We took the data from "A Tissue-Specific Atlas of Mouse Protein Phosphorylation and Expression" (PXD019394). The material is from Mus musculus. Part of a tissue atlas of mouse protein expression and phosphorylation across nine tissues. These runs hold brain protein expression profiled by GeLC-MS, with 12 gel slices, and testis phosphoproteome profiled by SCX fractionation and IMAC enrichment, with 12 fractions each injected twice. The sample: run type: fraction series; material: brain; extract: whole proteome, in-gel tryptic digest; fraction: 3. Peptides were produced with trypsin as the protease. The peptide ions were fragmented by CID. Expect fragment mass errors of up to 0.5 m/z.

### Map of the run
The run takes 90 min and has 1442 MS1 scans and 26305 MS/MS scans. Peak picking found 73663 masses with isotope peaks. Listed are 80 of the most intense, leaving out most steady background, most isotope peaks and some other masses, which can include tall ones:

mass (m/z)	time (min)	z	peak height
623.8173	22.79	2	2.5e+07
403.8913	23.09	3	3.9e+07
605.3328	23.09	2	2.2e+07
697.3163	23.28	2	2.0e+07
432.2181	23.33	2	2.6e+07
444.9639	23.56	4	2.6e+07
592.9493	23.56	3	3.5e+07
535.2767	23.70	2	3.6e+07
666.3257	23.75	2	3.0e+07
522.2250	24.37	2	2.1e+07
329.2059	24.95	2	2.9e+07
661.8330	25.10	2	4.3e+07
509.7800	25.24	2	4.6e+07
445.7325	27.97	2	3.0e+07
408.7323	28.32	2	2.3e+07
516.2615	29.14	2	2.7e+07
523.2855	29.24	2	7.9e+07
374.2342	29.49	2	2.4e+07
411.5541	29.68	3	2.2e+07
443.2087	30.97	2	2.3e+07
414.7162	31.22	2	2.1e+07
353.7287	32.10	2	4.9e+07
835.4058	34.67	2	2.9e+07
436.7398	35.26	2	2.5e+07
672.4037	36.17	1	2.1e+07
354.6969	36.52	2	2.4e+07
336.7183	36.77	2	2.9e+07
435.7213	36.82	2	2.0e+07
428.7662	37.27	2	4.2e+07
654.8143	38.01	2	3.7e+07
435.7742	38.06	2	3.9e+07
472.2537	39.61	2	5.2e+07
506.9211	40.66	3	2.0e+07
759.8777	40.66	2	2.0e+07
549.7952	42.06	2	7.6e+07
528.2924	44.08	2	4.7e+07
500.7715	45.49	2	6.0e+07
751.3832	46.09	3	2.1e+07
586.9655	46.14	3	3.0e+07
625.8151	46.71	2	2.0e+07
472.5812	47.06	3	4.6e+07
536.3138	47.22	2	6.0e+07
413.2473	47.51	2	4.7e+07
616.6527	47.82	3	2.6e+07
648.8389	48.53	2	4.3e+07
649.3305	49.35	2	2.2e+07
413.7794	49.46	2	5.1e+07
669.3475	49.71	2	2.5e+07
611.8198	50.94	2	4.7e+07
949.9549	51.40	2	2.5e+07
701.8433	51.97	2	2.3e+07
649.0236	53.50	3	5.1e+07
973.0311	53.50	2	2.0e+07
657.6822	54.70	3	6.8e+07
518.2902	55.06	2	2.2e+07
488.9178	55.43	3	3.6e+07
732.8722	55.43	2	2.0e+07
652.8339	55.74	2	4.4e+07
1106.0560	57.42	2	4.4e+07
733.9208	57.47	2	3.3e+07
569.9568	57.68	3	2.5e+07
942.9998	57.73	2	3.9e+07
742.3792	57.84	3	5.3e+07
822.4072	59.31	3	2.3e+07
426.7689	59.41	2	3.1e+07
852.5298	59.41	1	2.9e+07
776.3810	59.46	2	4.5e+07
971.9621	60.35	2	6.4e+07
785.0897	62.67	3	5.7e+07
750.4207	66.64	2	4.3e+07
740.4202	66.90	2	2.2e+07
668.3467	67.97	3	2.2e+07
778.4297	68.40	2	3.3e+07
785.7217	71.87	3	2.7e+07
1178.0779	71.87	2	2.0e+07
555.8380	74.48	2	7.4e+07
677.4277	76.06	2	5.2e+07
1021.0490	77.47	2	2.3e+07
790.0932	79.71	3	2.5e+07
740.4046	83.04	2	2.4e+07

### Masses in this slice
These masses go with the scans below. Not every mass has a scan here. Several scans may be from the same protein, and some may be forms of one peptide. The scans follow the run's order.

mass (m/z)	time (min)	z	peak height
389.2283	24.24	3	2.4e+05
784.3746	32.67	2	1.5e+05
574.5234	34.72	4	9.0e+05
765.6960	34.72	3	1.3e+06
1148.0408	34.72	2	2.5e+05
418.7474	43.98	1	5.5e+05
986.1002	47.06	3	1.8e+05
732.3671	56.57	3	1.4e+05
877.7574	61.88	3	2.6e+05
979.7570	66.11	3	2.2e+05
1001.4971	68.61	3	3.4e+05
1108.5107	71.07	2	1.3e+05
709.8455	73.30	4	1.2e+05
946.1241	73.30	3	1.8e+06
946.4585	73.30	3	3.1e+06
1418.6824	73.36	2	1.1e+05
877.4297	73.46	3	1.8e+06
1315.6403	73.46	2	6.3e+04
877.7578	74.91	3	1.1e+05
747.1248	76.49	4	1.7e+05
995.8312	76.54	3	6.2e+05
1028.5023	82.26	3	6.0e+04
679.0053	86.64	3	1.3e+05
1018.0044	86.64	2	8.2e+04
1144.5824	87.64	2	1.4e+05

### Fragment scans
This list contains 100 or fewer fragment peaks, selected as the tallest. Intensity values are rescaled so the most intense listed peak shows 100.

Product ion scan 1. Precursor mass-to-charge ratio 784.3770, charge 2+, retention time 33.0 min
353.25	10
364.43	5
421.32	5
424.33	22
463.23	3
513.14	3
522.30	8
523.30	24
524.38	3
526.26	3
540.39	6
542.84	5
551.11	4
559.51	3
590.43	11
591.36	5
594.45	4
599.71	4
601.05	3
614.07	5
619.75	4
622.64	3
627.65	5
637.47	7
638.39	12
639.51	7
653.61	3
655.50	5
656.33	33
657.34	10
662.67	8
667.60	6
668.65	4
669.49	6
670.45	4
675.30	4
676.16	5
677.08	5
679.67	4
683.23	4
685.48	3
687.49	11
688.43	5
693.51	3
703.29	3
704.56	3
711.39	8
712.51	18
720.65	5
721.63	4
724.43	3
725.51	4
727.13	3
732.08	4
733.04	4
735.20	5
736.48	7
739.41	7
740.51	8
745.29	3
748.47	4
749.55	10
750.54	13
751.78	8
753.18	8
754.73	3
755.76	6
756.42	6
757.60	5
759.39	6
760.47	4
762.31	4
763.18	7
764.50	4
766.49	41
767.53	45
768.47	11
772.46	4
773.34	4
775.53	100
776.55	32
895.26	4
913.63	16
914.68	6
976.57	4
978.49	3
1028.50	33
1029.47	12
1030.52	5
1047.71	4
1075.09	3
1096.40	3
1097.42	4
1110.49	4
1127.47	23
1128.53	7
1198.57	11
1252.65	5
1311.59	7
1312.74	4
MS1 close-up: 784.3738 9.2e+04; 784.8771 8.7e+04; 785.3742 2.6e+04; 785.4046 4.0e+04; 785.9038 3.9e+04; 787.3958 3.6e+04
Peak annotations: 590.43 y5; 687.49 y6; 913.63 y8; 1028.50 y9; 1127.47 y10; 1198.57 y11; 656.33 y12(2+); 540.39 b5; 655.50 b6; 978.49 b9; 353.25 b3-NH3; 424.33 b4-NH3; 523.30 b5-NH3; 637.47 b6-H2O; 638.39 b6-NH3; 766.49 b7-H2O; 767.53 b7-NH3 or y7-NH3; 775.53 p-H2O(2+); 524.38 b5-NH3 13C; 591.36 y5 13C; 688.43 y6 13C; 914.68 y8 13C; 1029.47 y9 13C; 1128.53 y10 13C
Rank 1: QQIAVDEPPPEGC[Carbamidomethyl]K 99%

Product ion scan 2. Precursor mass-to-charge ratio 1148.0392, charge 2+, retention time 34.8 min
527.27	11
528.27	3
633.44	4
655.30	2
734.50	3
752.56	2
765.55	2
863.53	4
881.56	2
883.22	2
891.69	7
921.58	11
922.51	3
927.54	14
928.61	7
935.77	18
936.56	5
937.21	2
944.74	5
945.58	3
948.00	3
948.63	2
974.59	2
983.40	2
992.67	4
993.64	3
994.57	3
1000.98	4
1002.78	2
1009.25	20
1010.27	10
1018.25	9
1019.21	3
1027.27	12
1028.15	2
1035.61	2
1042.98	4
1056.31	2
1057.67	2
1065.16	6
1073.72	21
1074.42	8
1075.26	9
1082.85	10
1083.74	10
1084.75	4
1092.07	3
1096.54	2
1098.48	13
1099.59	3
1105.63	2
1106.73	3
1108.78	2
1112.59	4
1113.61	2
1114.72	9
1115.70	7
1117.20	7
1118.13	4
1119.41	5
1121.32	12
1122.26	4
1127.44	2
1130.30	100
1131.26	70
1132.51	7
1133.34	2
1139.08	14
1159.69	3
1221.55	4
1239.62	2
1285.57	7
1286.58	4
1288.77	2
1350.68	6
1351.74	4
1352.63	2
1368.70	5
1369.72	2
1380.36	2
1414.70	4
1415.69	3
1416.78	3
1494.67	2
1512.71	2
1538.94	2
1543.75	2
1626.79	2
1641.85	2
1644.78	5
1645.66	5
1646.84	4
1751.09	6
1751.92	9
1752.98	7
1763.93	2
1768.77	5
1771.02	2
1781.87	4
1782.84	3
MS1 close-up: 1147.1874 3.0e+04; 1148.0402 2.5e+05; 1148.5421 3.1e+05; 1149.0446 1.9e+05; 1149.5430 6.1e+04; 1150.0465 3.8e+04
Peak annotations: 527.27 y4; 655.30 y5; 927.54 y8; 1285.57 y11; 1414.70 y12; 1644.78 y14; 1781.87 y15; 1027.27 y18(2+); 881.56 b8; 1239.62 b11; 1368.70 b12; 1512.71 b14; 1768.77 b16; 1626.79 y14-H2O; 633.44 b6-H2O; 734.50 b7-H2O; 863.53 b8-H2O; 1221.55 b11-H2O; 1350.68 b12-H2O; 1494.67 b14-H2O; 1751.92 b16-NH3; 1018.25 b18(2+) or y18-H2O(2+); 1139.08 p-H2O(2+); 528.27 y4 13C; 928.61 y8 13C; 1286.58 y11 13C; 1369.72 b12 13C; 1415.69 y12 13C; 1645.66 y14 13C; 1752.98 b16-NH3 13C; 1782.84 y15 13C
Rank 1: ELGTLHTEETQEGSQKHEEL 99%

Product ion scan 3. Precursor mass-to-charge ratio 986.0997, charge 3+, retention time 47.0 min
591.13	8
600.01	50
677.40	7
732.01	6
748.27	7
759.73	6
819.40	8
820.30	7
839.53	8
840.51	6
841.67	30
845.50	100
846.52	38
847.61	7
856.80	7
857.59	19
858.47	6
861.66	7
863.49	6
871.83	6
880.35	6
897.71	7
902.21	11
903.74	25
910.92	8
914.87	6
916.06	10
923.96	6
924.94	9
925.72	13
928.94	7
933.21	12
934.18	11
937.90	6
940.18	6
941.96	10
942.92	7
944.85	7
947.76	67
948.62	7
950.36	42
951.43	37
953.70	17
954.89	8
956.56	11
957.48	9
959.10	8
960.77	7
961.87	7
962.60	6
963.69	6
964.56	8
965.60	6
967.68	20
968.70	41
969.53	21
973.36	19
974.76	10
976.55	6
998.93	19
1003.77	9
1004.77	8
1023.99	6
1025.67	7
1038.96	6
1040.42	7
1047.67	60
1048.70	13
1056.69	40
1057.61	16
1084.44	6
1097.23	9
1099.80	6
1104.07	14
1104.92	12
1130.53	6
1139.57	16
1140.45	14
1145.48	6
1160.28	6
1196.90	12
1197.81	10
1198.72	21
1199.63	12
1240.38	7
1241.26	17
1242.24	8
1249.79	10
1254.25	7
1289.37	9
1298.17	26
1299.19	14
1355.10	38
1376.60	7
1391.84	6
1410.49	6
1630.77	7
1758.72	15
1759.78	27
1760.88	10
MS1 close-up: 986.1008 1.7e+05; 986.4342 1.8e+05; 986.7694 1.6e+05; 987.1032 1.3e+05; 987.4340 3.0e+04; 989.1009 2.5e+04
Peak annotations: 677.40 y7; 748.27 y8; 845.50 y9; 973.36 y10; 1198.72 y12; 600.01 y12(2+); 841.67 y16(2+); 924.94 y17(2+); 968.70 y18(2+); 1003.77 y19(2+); 1047.67 y20(2+); 1104.07 y21(2+); 1139.57 y22(2+); 1196.90 y23(2+); 1298.17 y25(2+); 903.74 y26(3+); 863.49 b8; 950.36 b9; 1758.72 b16; 1056.69 b19(2+); 1391.84 b27(2+); 1084.44 y11-NH3; 916.06 y17-H2O(2+); 953.70 p-H3PO4(3+); 846.52 y9 13C; 1199.63 y12 13C
Rank 1: FTIDSDAISASS[Phospho]PEKEPQQPAGGGDTDR 90% or FTIDSDAISAS[Phospho]SPEKEPQQPAGGGDTDR 10%

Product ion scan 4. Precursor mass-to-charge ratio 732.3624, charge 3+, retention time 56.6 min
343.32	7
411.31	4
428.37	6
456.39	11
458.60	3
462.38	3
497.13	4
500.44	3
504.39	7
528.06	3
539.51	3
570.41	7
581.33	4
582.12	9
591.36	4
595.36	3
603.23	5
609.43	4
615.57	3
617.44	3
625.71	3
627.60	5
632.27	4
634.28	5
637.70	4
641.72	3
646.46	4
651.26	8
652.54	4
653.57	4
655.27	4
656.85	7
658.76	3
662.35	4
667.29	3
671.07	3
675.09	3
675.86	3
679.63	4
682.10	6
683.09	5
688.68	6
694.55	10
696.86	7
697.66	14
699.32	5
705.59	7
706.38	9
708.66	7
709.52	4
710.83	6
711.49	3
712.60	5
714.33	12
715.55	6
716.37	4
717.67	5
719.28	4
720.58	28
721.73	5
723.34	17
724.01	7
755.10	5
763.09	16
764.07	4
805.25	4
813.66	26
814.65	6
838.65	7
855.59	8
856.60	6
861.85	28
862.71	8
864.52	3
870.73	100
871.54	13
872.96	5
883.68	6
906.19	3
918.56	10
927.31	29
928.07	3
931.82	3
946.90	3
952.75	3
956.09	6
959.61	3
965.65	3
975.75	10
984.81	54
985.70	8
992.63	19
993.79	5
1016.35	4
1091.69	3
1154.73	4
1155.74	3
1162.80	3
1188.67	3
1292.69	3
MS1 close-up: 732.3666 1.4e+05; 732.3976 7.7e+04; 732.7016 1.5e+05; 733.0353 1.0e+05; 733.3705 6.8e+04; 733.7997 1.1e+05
Peak annotations: 539.51 y5; 652.54 y6; 723.34 y7; 763.09 y14(2+); 813.66 y15(2+); 870.73 y16(2+); 927.31 y17(2+); 984.81 y18(2+); 694.55 y19(3+); 343.32 b4; 456.39 b5; 570.41 b6; 1188.67 b11; 706.38 y7-NH3; 975.75 y18-H2O(2+); 861.85 y16-H2O(2+) or y16-NH3(2+)
Rank 1: GGIDINTC[Carbamidomethyl]NQN[Deamidated]GLNALHLAAK 70% or GGIDINTC[Carbamidomethyl]NQNGLN[Deamidated]ALHLAAK 15% or GGIDINTC[Carbamidomethyl]N[Deamidated]QNGLNALHLAAK 5% or GGIDINTC[Carbamidomethyl]NQ[Deamidated]NGLNALHLAAK 5%

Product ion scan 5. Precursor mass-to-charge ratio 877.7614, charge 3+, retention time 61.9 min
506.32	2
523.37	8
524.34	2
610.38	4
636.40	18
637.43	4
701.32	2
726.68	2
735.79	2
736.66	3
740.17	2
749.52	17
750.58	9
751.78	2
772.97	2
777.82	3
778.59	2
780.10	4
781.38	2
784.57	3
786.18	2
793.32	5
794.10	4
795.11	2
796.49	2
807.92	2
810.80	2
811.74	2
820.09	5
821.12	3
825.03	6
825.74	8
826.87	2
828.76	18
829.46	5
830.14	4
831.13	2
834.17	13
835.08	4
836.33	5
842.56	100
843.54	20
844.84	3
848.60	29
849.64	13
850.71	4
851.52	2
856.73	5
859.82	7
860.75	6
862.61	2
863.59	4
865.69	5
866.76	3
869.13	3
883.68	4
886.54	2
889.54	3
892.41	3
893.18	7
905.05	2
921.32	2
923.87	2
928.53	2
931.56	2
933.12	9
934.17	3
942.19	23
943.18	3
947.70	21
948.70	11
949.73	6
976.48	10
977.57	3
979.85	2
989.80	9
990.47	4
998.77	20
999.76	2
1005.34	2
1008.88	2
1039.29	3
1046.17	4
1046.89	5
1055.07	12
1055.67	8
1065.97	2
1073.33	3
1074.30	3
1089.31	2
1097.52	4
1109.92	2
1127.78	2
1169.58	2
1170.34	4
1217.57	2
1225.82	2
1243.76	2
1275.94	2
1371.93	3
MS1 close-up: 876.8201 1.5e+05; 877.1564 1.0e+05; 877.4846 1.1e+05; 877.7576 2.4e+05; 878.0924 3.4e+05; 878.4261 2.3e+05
Peak annotations: 523.37 y4; 636.40 y5; 749.52 y6; 848.60 y7; 947.70 y8; 828.76 y15(2+); 889.54 b8; 976.48 b9; 842.56 b16(2+); 942.19 b18(2+); 998.77 b19(2+); 1055.07 b20(2+); 933.12 b18-H2O(2+); 989.80 b19-H2O(2+); 834.17 b16-H2O(2+) or y23-H2O(3+); 524.34 y4 13C; 637.43 y5 13C; 750.58 y6 13C; 849.64 y7 13C; 948.70 y8 13C; 977.57 b9 13C
Rank 1: IYSHDGTDSPPDANDVVVILNN[Deamidated]FK 60% or IYSHDGTDSPPDANDVVVILN[Deamidated]NFK 40%

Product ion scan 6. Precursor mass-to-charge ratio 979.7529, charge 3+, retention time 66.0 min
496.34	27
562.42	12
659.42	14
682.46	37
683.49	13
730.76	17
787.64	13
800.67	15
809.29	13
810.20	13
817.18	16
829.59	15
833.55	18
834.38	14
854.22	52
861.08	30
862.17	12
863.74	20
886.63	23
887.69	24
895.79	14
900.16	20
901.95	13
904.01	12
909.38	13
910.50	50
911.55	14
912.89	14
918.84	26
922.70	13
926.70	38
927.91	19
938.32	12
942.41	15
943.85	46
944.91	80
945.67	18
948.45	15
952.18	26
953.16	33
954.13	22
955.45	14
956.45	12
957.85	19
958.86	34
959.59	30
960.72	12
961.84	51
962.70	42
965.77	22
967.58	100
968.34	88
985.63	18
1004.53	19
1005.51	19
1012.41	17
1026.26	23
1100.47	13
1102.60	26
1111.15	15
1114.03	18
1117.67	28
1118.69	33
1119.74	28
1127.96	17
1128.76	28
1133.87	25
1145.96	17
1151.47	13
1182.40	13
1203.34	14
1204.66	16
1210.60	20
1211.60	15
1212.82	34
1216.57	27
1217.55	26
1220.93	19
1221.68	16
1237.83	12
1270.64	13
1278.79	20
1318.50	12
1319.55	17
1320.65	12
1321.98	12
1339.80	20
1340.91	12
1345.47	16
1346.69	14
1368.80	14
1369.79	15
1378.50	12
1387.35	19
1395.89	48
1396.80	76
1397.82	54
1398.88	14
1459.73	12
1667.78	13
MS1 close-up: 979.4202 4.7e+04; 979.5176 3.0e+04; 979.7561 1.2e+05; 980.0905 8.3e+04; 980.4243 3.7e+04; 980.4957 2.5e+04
Peak annotations: 496.34 y4; 682.46 y5; 829.59 y6; 886.63 y7; 1102.60 y9; 1216.57 y10; 1459.73 y12; 910.50 y16(2+); 1004.53 b9; 1117.67 b10; 1204.66 b11; 861.08 b16(2+); 1026.26 b19(2+); 1278.79 b23(2+); 1395.89 b25(2+); 787.64 b15-H2O(2+); 683.49 y5 13C; 1217.55 y10 13C
Rank 1: KADM[Oxidation]ANEDLLSDGTNENESGFWDSFK isolated at M+1 55% or KADM[Oxidation]ANEDLLSDGTNEN[Deamidated]ESGFWDSFK 15% or KADM[Oxidation]ANEDLLSDGTN[Deamidated]ENESGFWDSFK 10% or KADM[Oxidation]AN[Deamidated]EDLLSDGTNENESGFWDSFK 5% or something unlisted 15%

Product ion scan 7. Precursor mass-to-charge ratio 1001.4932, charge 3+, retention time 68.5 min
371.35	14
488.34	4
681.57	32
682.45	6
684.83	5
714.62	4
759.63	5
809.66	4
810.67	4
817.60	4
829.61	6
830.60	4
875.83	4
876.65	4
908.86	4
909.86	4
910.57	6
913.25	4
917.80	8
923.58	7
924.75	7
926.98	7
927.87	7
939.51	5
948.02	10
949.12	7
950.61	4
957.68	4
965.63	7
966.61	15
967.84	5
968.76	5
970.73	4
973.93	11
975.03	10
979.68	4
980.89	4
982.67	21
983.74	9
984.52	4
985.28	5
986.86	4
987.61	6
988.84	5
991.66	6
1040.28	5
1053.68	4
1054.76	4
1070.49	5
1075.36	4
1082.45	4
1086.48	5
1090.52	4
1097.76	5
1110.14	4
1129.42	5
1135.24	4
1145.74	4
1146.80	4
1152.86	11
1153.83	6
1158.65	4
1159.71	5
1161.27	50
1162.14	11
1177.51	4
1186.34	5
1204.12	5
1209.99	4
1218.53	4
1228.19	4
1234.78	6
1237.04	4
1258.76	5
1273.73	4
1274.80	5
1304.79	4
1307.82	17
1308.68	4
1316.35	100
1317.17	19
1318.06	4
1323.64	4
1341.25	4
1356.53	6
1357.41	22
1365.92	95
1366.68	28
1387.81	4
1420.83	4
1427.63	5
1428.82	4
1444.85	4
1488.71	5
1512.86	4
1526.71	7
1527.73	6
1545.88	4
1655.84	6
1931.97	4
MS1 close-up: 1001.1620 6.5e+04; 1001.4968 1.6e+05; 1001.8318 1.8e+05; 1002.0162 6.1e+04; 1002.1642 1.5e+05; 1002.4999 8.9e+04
Peak annotations: 371.35 y3; 681.57 y6; 809.66 y7; 923.58 y8; 1070.49 y9; 970.73 b9; 1427.63 b13; 714.62 b13(2+); 1526.71 b14; 1655.84 b15; 1931.97 b17; 966.61 b17(2+); 1040.28 b18(2+); 1161.27 b20(2+); 1316.35 b23(2+); 1365.92 b24(2+); 682.45 y6 13C; 1428.82 b13 13C; 1527.73 b14 13C
Rank 1: AVYLGELSHDQDVVEYIM[Oxidation]NQPNVVPR isolated at M+1 65% or AVYLGELSHDQDVVEYIM[Oxidation]N[Deamidated]QPNVVPR 15% or something unlisted 20%

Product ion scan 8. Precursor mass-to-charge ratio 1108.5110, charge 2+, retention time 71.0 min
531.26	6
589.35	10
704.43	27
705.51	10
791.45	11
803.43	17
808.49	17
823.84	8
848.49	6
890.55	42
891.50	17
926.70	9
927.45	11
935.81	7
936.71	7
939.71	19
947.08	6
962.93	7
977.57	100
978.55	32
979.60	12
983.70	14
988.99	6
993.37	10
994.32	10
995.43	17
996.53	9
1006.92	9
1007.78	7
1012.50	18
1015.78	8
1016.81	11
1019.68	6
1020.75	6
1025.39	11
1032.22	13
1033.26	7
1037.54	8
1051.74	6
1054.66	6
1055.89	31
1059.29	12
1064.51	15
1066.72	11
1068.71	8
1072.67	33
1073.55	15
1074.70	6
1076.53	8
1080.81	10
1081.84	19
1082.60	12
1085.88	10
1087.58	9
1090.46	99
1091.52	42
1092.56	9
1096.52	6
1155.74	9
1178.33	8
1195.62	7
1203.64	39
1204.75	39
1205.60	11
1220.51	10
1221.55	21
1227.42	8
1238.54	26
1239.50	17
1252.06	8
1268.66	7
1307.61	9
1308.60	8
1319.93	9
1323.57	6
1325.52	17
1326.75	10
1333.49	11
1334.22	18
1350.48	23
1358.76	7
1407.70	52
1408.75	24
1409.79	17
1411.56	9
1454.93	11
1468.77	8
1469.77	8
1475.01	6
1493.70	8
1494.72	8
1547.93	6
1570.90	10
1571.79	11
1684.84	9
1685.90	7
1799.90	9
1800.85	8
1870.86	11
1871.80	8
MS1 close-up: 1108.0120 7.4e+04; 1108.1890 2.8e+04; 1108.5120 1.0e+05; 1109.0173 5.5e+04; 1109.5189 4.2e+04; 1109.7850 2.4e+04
Peak annotations: 589.35 y5; 704.43 y6; 803.43 y7; 890.55 y8; 977.57 y9; 1090.46 y10; 1203.64 y11; 1350.48 y12; 1407.70 y13; 1570.90 y14; 1684.84 y15; 1799.90 y16; 1064.51 y20(2+); 531.26 b6; 808.49 b8; 1012.50 b10; 1238.54 b12; 1325.52 b13; 791.45 b8-NH3; 848.49 b9-NH3; 994.32 b10-H2O; 995.43 b10-NH3; 1220.51 b12-H2O; 1221.55 b12-NH3; 1307.61 b13-H2O; 1493.70 b15-H2O; 1494.72 b15-NH3; 1870.86 b18 or y17; 705.51 y6 13C; 891.50 y8 13C; 978.55 y9 13C; 996.53 b10-NH3 13C; 1091.52 y10 13C; 1239.50 b12 13C; 1408.75 y13 13C; 1571.79 y14 13C; 1685.90 y15 13C; 1800.85 y16 13C
Rank 1: SDAAADNYGFLLSSVDEDGIR isolated at M+1 99%

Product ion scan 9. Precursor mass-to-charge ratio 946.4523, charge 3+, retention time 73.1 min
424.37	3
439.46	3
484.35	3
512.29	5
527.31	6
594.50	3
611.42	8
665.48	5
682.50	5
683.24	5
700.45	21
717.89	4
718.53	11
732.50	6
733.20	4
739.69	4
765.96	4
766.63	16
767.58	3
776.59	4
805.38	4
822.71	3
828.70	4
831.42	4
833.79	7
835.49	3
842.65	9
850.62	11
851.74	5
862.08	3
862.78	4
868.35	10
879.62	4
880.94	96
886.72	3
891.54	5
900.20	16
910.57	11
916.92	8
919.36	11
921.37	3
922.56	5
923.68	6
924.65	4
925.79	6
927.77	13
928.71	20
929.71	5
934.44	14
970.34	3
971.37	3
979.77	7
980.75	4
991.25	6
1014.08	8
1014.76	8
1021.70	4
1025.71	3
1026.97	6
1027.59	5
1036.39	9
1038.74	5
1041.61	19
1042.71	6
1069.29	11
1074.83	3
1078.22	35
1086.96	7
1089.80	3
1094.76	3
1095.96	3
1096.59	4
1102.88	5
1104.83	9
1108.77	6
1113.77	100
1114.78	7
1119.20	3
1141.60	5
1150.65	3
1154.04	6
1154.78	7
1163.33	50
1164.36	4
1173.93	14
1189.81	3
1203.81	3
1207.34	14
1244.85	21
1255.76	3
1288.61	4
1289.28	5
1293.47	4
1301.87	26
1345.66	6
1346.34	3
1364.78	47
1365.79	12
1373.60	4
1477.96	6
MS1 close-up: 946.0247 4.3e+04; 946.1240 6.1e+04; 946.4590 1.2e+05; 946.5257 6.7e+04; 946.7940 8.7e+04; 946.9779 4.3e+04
Peak annotations: 766.63 y6; 879.62 y7; 1255.76 y10; 732.50 y12(2+); 842.65 y14(2+); 900.20 y15(2+); 1014.08 y17(2+); 1078.22 y18(2+); 1113.77 y19(2+); 1163.33 y20(2+); 1244.85 y21(2+); 1301.87 y22(2+); 868.35 y22(3+); 512.29 b4; 611.42 b5; 1373.60 b12; 928.71 b16(2+); 1036.39 b18(2+); 1207.34 b21(2+); 1288.61 b22(2+); 1069.29 y18-H2O(2+); 921.37 b8-H2O; 767.58 y6 13C
Rank 1: AYNYVAQEVDGYHAFQTLTQIYNK isolated at M+1 75% or AYNYVAQ[Deamidated]EVDGYHAFQTLTQIYNK 10% or something unlisted 15%

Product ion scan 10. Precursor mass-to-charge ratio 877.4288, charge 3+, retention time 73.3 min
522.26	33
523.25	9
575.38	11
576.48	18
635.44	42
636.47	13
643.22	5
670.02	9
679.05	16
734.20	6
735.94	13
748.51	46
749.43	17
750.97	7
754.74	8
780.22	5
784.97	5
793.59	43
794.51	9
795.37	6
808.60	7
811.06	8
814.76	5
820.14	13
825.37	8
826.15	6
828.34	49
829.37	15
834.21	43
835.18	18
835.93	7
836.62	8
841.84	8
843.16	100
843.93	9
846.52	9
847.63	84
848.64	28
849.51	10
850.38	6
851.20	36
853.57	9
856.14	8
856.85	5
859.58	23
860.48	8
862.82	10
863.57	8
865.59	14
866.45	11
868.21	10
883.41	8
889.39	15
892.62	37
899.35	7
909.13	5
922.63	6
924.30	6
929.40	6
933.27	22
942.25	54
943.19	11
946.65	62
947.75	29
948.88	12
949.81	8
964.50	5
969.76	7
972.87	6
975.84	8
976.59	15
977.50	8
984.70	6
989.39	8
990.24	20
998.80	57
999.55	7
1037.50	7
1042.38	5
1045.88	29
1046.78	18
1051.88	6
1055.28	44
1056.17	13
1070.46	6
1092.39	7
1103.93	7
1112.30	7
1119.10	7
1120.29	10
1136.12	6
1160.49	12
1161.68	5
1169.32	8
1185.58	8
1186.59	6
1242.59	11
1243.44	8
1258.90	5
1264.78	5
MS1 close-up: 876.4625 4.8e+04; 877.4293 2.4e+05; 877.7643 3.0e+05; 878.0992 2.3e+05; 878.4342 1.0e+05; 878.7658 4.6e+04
Peak annotations: 522.26 y4; 635.44 y5; 748.51 y6; 847.63 y7; 946.65 y8; 828.34 y15(2+); 889.39 b8; 976.59 b9; 679.05 b13(2+); 735.94 b14(2+); 793.59 b15(2+); 843.16 b16(2+); 892.62 b17(2+); 942.25 b18(2+); 998.80 b19(2+); 1055.28 b20(2+); 1112.30 b21(2+); 1169.32 b22(2+); 1242.59 b23(2+); 670.02 b13-H2O(2+); 883.41 b17-H2O(2+); 523.25 y4 13C; 636.47 y5 13C; 749.43 y6 13C; 848.64 y7 13C; 947.75 y8 13C; 977.50 b9 13C
Rank 1: IYSHDGTDSPPDANDVVVILNNFK 99%

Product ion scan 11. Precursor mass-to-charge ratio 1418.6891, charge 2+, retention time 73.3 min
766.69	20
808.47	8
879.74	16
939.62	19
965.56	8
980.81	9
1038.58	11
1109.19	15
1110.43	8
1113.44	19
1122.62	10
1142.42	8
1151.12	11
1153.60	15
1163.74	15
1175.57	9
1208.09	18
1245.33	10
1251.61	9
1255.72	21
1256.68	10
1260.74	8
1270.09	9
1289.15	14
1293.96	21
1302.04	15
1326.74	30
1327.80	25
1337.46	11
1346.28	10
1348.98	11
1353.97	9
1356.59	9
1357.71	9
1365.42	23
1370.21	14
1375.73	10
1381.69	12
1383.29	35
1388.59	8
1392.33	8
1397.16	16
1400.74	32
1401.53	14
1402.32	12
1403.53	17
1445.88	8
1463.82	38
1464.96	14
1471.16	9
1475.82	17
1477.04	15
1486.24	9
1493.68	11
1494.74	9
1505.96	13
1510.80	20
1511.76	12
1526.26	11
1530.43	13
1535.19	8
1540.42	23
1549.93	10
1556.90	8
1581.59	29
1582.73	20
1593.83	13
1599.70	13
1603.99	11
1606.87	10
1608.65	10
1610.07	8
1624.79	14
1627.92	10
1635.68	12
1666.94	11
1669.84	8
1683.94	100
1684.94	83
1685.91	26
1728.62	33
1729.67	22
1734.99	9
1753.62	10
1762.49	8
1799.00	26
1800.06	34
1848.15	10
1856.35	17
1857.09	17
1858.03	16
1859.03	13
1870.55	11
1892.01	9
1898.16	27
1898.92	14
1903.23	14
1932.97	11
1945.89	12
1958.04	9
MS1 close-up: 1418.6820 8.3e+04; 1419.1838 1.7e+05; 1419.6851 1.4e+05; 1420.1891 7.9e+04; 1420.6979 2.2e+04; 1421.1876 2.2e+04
Peak annotations: 879.74 y7; 1255.72 y10; 1326.74 y11; 1463.82 y12; 1683.94 y14; 1799.00 y15; 1898.16 y16; 1383.29 y23(2+); 939.62 b8; 1038.58 b9; 1153.60 b10; 1510.80 b13; 1581.59 b14; 1728.62 b15; 1857.09 b16; 1958.04 b17; 1610.07 y13-NH3; 1666.94 y14-NH3; 1356.59 b12-NH3; 1493.68 b13-NH3; 1256.68 y10 13C; 1327.80 y11 13C; 1357.71 b12-NH3 13C; 1464.96 y12 13C; 1494.74 b13-NH3 13C; 1511.76 b13 13C; 1582.73 b14 13C; 1684.94 y14 13C; 1729.67 b15 13C; 1800.06 y15 13C; 1858.03 b16 13C
Rank 1: AYNYVAQEVDGYHAFQTLTQIYNK 99%

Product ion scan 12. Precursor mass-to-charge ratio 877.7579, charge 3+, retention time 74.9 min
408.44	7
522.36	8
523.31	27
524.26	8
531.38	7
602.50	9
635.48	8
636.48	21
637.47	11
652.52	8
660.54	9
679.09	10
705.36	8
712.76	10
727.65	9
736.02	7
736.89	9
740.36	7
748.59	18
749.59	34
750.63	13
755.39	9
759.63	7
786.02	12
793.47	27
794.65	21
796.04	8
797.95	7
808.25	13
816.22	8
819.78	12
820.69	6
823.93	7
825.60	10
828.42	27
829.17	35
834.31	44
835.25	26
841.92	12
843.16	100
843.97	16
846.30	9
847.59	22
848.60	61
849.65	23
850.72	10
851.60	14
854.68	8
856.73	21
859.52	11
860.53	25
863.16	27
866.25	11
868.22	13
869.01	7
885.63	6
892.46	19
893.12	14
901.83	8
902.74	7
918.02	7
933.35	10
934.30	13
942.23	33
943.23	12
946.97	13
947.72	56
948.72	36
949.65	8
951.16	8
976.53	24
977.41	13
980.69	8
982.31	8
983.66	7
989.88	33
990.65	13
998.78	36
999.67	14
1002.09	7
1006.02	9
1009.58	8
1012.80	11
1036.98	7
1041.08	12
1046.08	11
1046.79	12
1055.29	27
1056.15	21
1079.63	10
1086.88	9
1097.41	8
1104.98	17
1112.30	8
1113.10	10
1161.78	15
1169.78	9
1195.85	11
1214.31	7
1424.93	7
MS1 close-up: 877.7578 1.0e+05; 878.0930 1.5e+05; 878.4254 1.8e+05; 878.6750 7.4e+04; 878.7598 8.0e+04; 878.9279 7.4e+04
Peak annotations: 408.44 y3; 523.31 y4; 636.48 y5; 749.59 y6; 848.60 y7; 947.72 y8; 1046.79 y9; 1161.78 y10; 976.53 b9; 679.09 b13(2+); 736.02 b14(2+); 793.47 b15(2+); 843.16 b16(2+); 892.46 b17(2+); 942.23 b18(2+); 998.78 b19(2+); 1055.29 b20(2+); 989.88 b19-H2O(2+); 524.26 y4 13C; 637.47 y5 13C; 750.63 y6 13C; 849.65 y7 13C; 948.72 y8 13C; 977.41 b9 13C
Rank 1: IYSHDGTDSPPDANDVVVILN[Deamidated]NFK 50% or IYSHDGTDSPPDANDVVVILNN[Deamidated]FK 35% or something unlisted 15%

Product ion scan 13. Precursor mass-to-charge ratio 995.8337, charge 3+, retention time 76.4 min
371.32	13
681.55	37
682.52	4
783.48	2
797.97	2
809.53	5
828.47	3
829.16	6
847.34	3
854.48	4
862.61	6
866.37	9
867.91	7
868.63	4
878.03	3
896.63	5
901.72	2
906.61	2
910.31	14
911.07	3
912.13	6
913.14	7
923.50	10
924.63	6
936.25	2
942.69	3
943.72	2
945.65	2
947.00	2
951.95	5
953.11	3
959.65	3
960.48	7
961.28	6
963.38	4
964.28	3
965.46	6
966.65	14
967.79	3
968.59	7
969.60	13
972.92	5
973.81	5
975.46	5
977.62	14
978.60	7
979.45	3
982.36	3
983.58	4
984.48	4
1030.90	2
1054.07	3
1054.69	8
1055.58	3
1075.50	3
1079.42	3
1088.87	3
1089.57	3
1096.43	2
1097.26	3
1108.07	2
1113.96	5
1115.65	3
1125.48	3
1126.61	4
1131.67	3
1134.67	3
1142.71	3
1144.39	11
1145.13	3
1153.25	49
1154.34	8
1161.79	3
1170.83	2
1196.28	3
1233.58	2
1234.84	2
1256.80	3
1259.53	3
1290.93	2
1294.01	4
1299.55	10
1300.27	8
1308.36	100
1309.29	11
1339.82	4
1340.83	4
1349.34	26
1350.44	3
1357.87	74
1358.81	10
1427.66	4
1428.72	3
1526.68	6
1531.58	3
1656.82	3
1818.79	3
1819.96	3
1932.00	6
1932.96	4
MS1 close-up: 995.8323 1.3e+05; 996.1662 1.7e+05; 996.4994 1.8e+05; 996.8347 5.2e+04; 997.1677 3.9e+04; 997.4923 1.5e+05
Peak annotations: 371.32 y3; 681.55 y6; 809.53 y7; 923.50 y8; 1054.69 y9; 1427.66 b13; 910.31 b16(2+); 1932.00 b17; 966.65 b17(2+); 1153.25 b20(2+); 1308.36 b23(2+); 1357.87 b24(2+); 906.61 y8-NH3; 1144.39 b20-H2O(2+); 1299.55 b23-H2O(2+); 682.52 y6 13C; 924.63 y8 13C; 1055.58 y9 13C; 1428.72 b13 13C; 1932.96 b17 13C
Rank 1: AVYLGELSHDQDVVEYIMNQPNVVPR 90%

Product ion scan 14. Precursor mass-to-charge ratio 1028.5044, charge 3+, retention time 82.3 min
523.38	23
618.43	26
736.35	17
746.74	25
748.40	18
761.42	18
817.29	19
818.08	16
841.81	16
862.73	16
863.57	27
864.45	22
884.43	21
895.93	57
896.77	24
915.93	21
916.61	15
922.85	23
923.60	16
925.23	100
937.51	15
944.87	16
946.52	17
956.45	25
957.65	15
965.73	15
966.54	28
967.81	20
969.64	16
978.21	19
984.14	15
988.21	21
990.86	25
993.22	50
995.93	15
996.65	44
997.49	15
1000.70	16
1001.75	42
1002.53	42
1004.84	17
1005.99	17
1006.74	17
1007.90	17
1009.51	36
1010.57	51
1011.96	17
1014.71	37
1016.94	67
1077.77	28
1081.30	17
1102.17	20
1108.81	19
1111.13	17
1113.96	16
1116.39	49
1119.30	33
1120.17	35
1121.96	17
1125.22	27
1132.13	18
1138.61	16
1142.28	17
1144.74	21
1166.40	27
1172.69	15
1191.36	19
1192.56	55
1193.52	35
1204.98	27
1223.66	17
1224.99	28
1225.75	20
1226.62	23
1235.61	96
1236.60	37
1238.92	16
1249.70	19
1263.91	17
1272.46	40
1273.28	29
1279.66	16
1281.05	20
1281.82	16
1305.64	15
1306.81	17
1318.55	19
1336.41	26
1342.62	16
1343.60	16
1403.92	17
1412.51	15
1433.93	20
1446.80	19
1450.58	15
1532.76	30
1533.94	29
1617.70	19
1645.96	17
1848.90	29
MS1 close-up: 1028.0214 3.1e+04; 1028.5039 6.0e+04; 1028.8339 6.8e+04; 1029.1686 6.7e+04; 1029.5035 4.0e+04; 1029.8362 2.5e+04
Peak annotations: 736.35 y6; 1009.51 y8; 1138.61 y9; 1235.61 y10; 618.43 y10(2+); 1450.58 y12; 895.93 y15(2+); 946.52 y16(2+); 1125.22 y19(2+); 1281.05 y22(2+); 1412.51 y24(2+); 748.40 b6; 1192.56 b10; 1848.90 b16; 925.23 b16(2+); 523.38 b4 or b9(2+); 817.29 b7-H2O or b14(2+); 1193.52 b10 13C; 1236.60 y10 13C
Rank 1: FLDM[Oxidation]PQSPLFTLNLNTPESWM[Oxidation]VESVR 99%

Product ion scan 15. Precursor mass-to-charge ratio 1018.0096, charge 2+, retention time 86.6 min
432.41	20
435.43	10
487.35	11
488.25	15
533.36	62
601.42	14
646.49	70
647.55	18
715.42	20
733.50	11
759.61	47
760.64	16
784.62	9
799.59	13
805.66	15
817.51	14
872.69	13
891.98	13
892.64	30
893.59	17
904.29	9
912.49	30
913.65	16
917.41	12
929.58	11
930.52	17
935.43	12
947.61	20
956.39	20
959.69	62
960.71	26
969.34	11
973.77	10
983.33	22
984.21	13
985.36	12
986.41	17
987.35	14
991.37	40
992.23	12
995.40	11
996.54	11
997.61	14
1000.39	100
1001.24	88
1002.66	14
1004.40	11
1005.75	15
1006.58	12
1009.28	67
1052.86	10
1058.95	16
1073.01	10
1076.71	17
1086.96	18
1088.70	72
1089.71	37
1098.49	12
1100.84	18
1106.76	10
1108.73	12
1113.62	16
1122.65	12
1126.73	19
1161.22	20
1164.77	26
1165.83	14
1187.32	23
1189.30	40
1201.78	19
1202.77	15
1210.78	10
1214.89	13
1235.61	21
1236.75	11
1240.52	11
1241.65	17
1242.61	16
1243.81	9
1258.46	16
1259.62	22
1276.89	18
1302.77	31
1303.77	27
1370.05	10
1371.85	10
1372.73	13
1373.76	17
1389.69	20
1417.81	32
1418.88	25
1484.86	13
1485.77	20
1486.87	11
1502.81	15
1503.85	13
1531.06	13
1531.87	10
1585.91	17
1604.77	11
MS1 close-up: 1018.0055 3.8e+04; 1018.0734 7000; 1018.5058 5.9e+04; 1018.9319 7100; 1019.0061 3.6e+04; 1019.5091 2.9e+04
Peak annotations: 432.41 y4; 533.36 y5; 646.49 y6; 759.61 y7; 872.69 y8; 959.69 y9; 1088.70 y10; 1201.78 y11; 1302.77 y12; 1417.81 y13; 1531.06 y14; 733.50 b6; 947.61 b8; 1389.69 b12; 1502.81 b13; 487.35 b4-H2O; 488.25 b4-NH3; 715.42 b6-H2O; 929.58 b8-H2O; 930.52 b8-NH3; 1259.62 b11-NH3; 1372.73 b12-NH3; 1484.86 b13-H2O; 1485.77 b13-NH3; 1585.91 b14-H2O; 601.42 b5-NH3 or y11(2+); 1009.28 p-H2O(2+); 647.55 y6 13C; 760.64 y7 13C; 960.71 y9 13C; 1089.71 y10 13C; 1202.77 y11 13C; 1303.77 y12 13C; 1418.88 y13 13C; 1486.87 b13-NH3 13C; 1503.85 b13 13C; 1531.87 y14 13C
Rank 1: QTC[Carbamidomethyl]DLDTLESLLLTAADR 99%

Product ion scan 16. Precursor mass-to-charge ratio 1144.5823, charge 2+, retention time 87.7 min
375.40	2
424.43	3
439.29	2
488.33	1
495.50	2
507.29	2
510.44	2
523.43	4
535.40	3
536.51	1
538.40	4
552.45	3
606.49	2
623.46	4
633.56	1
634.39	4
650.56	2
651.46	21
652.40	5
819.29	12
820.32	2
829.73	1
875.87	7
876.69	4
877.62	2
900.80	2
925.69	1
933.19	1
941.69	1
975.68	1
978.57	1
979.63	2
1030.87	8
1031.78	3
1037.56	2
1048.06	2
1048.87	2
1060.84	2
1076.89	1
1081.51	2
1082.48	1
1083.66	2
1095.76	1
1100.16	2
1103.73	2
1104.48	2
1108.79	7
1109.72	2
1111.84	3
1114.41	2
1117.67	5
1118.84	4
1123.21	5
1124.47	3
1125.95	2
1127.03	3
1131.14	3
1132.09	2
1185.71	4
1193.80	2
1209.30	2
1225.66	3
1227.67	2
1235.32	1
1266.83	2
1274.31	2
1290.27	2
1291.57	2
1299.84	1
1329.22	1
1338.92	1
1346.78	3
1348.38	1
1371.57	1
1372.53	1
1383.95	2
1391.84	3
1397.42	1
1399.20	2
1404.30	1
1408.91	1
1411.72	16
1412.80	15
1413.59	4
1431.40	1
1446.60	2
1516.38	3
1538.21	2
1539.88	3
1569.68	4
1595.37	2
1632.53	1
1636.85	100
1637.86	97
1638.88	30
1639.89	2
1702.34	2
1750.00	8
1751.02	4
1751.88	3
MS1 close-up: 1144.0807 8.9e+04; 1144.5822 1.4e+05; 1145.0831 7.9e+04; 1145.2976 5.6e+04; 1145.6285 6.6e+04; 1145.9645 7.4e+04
Peak annotations: 1185.71 y9; 1411.72 y11; 1539.88 y12; 1636.85 y13; 819.29 y13(2+); 1750.00 y14; 538.40 b4; 651.46 b5; 1346.78 b11; 1751.88 b14; 634.39 b5-NH3; 510.44 a4; 623.46 a5; 652.40 b5 13C; 1412.80 y11 13C; 1637.86 y13 13C; 1751.02 y14 13C
Rank 1: VQFYIPQPEEDIYELLYK isolated at M+1 98%

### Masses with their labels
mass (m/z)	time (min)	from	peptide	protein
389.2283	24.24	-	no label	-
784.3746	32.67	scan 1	QQIAVDEPPPEGC[Carbamidomethyl]K	Uggt1
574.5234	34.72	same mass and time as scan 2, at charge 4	ELGTLHTEETQEGSQKHEEL	Uggt1
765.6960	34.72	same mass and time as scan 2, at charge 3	ELGTLHTEETQEGSQKHEEL	Uggt1
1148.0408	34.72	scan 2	ELGTLHTEETQEGSQKHEEL	Uggt1
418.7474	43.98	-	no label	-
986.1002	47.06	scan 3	FTIDSDAISASS[Phospho]PEKEPQQPAGGGDTDR (site uncertain)	Tiam1
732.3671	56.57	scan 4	GGIDINTC[Carbamidomethyl]NQN[Deamidated]GLNALHLAAK (site uncertain)	Ank2
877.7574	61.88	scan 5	IYSHDGTDSPPDANDVVVILNN[Deamidated]FK (site uncertain)	Uggt1
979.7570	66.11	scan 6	KADM[Oxidation]ANEDLLSDGTNENESGFWDSFK isolated at M+1 (modification uncertain)	Uggt1
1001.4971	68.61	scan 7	AVYLGELSHDQDVVEYIM[Oxidation]NQPNVVPR isolated at M+1 (uncertain)	Uggt1, if the peptide is right
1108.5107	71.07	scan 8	SDAAADNYGFLLSSVDEDGIR isolated at M+1	Tiam1
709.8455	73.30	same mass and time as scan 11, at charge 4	AYNYVAQEVDGYHAFQTLTQIYNK	Uggt1
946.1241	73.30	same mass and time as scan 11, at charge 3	AYNYVAQEVDGYHAFQTLTQIYNK	Uggt1
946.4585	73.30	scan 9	AYNYVAQEVDGYHAFQTLTQIYNK isolated at M+1 (uncertain)	Uggt1
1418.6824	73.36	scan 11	AYNYVAQEVDGYHAFQTLTQIYNK	Uggt1
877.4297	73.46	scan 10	IYSHDGTDSPPDANDVVVILNNFK	Uggt1
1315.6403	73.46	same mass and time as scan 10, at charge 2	IYSHDGTDSPPDANDVVVILNNFK	Uggt1
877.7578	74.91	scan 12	IYSHDGTDSPPDANDVVVILN[Deamidated]NFK (site uncertain)	Uggt1
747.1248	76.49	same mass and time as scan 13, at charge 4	AVYLGELSHDQDVVEYIMNQPNVVPR	Uggt1
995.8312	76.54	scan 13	AVYLGELSHDQDVVEYIMNQPNVVPR	Uggt1
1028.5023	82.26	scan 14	FLDM[Oxidation]PQSPLFTLNLNTPESWM[Oxidation]VESVR	Uggt1
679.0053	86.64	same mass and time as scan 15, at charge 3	QTC[Carbamidomethyl]DLDTLESLLLTAADR	Uggt1
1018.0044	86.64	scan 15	QTC[Carbamidomethyl]DLDTLESLLLTAADR	Uggt1
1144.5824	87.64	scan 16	VQFYIPQPEEDIYELLYK isolated at M+1	Tiam1

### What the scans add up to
- Scans 1, 2, 5, 6, 9, 10, 11, 12, 13, 14 and 15: 8 peptides of UDP-glucose:glycoprotein glucosyltransferase 1 (Uggt1, Q6P5E4). These scans cover residues 135-148, 157-174, 554-577, 669-694, 1061-1086, 1178-1201, 1212-1237 and 1532-1551 of its 1551 residues. Scan 7 may belong here too.
- Scans 3, 8 and 16: 3 peptides of Rho guanine nucleotide exchange factor TIAM1 (Tiam1, Q60610). These scans cover residues 817-834, 851-871 and 1455-1482 of its 1591 residues.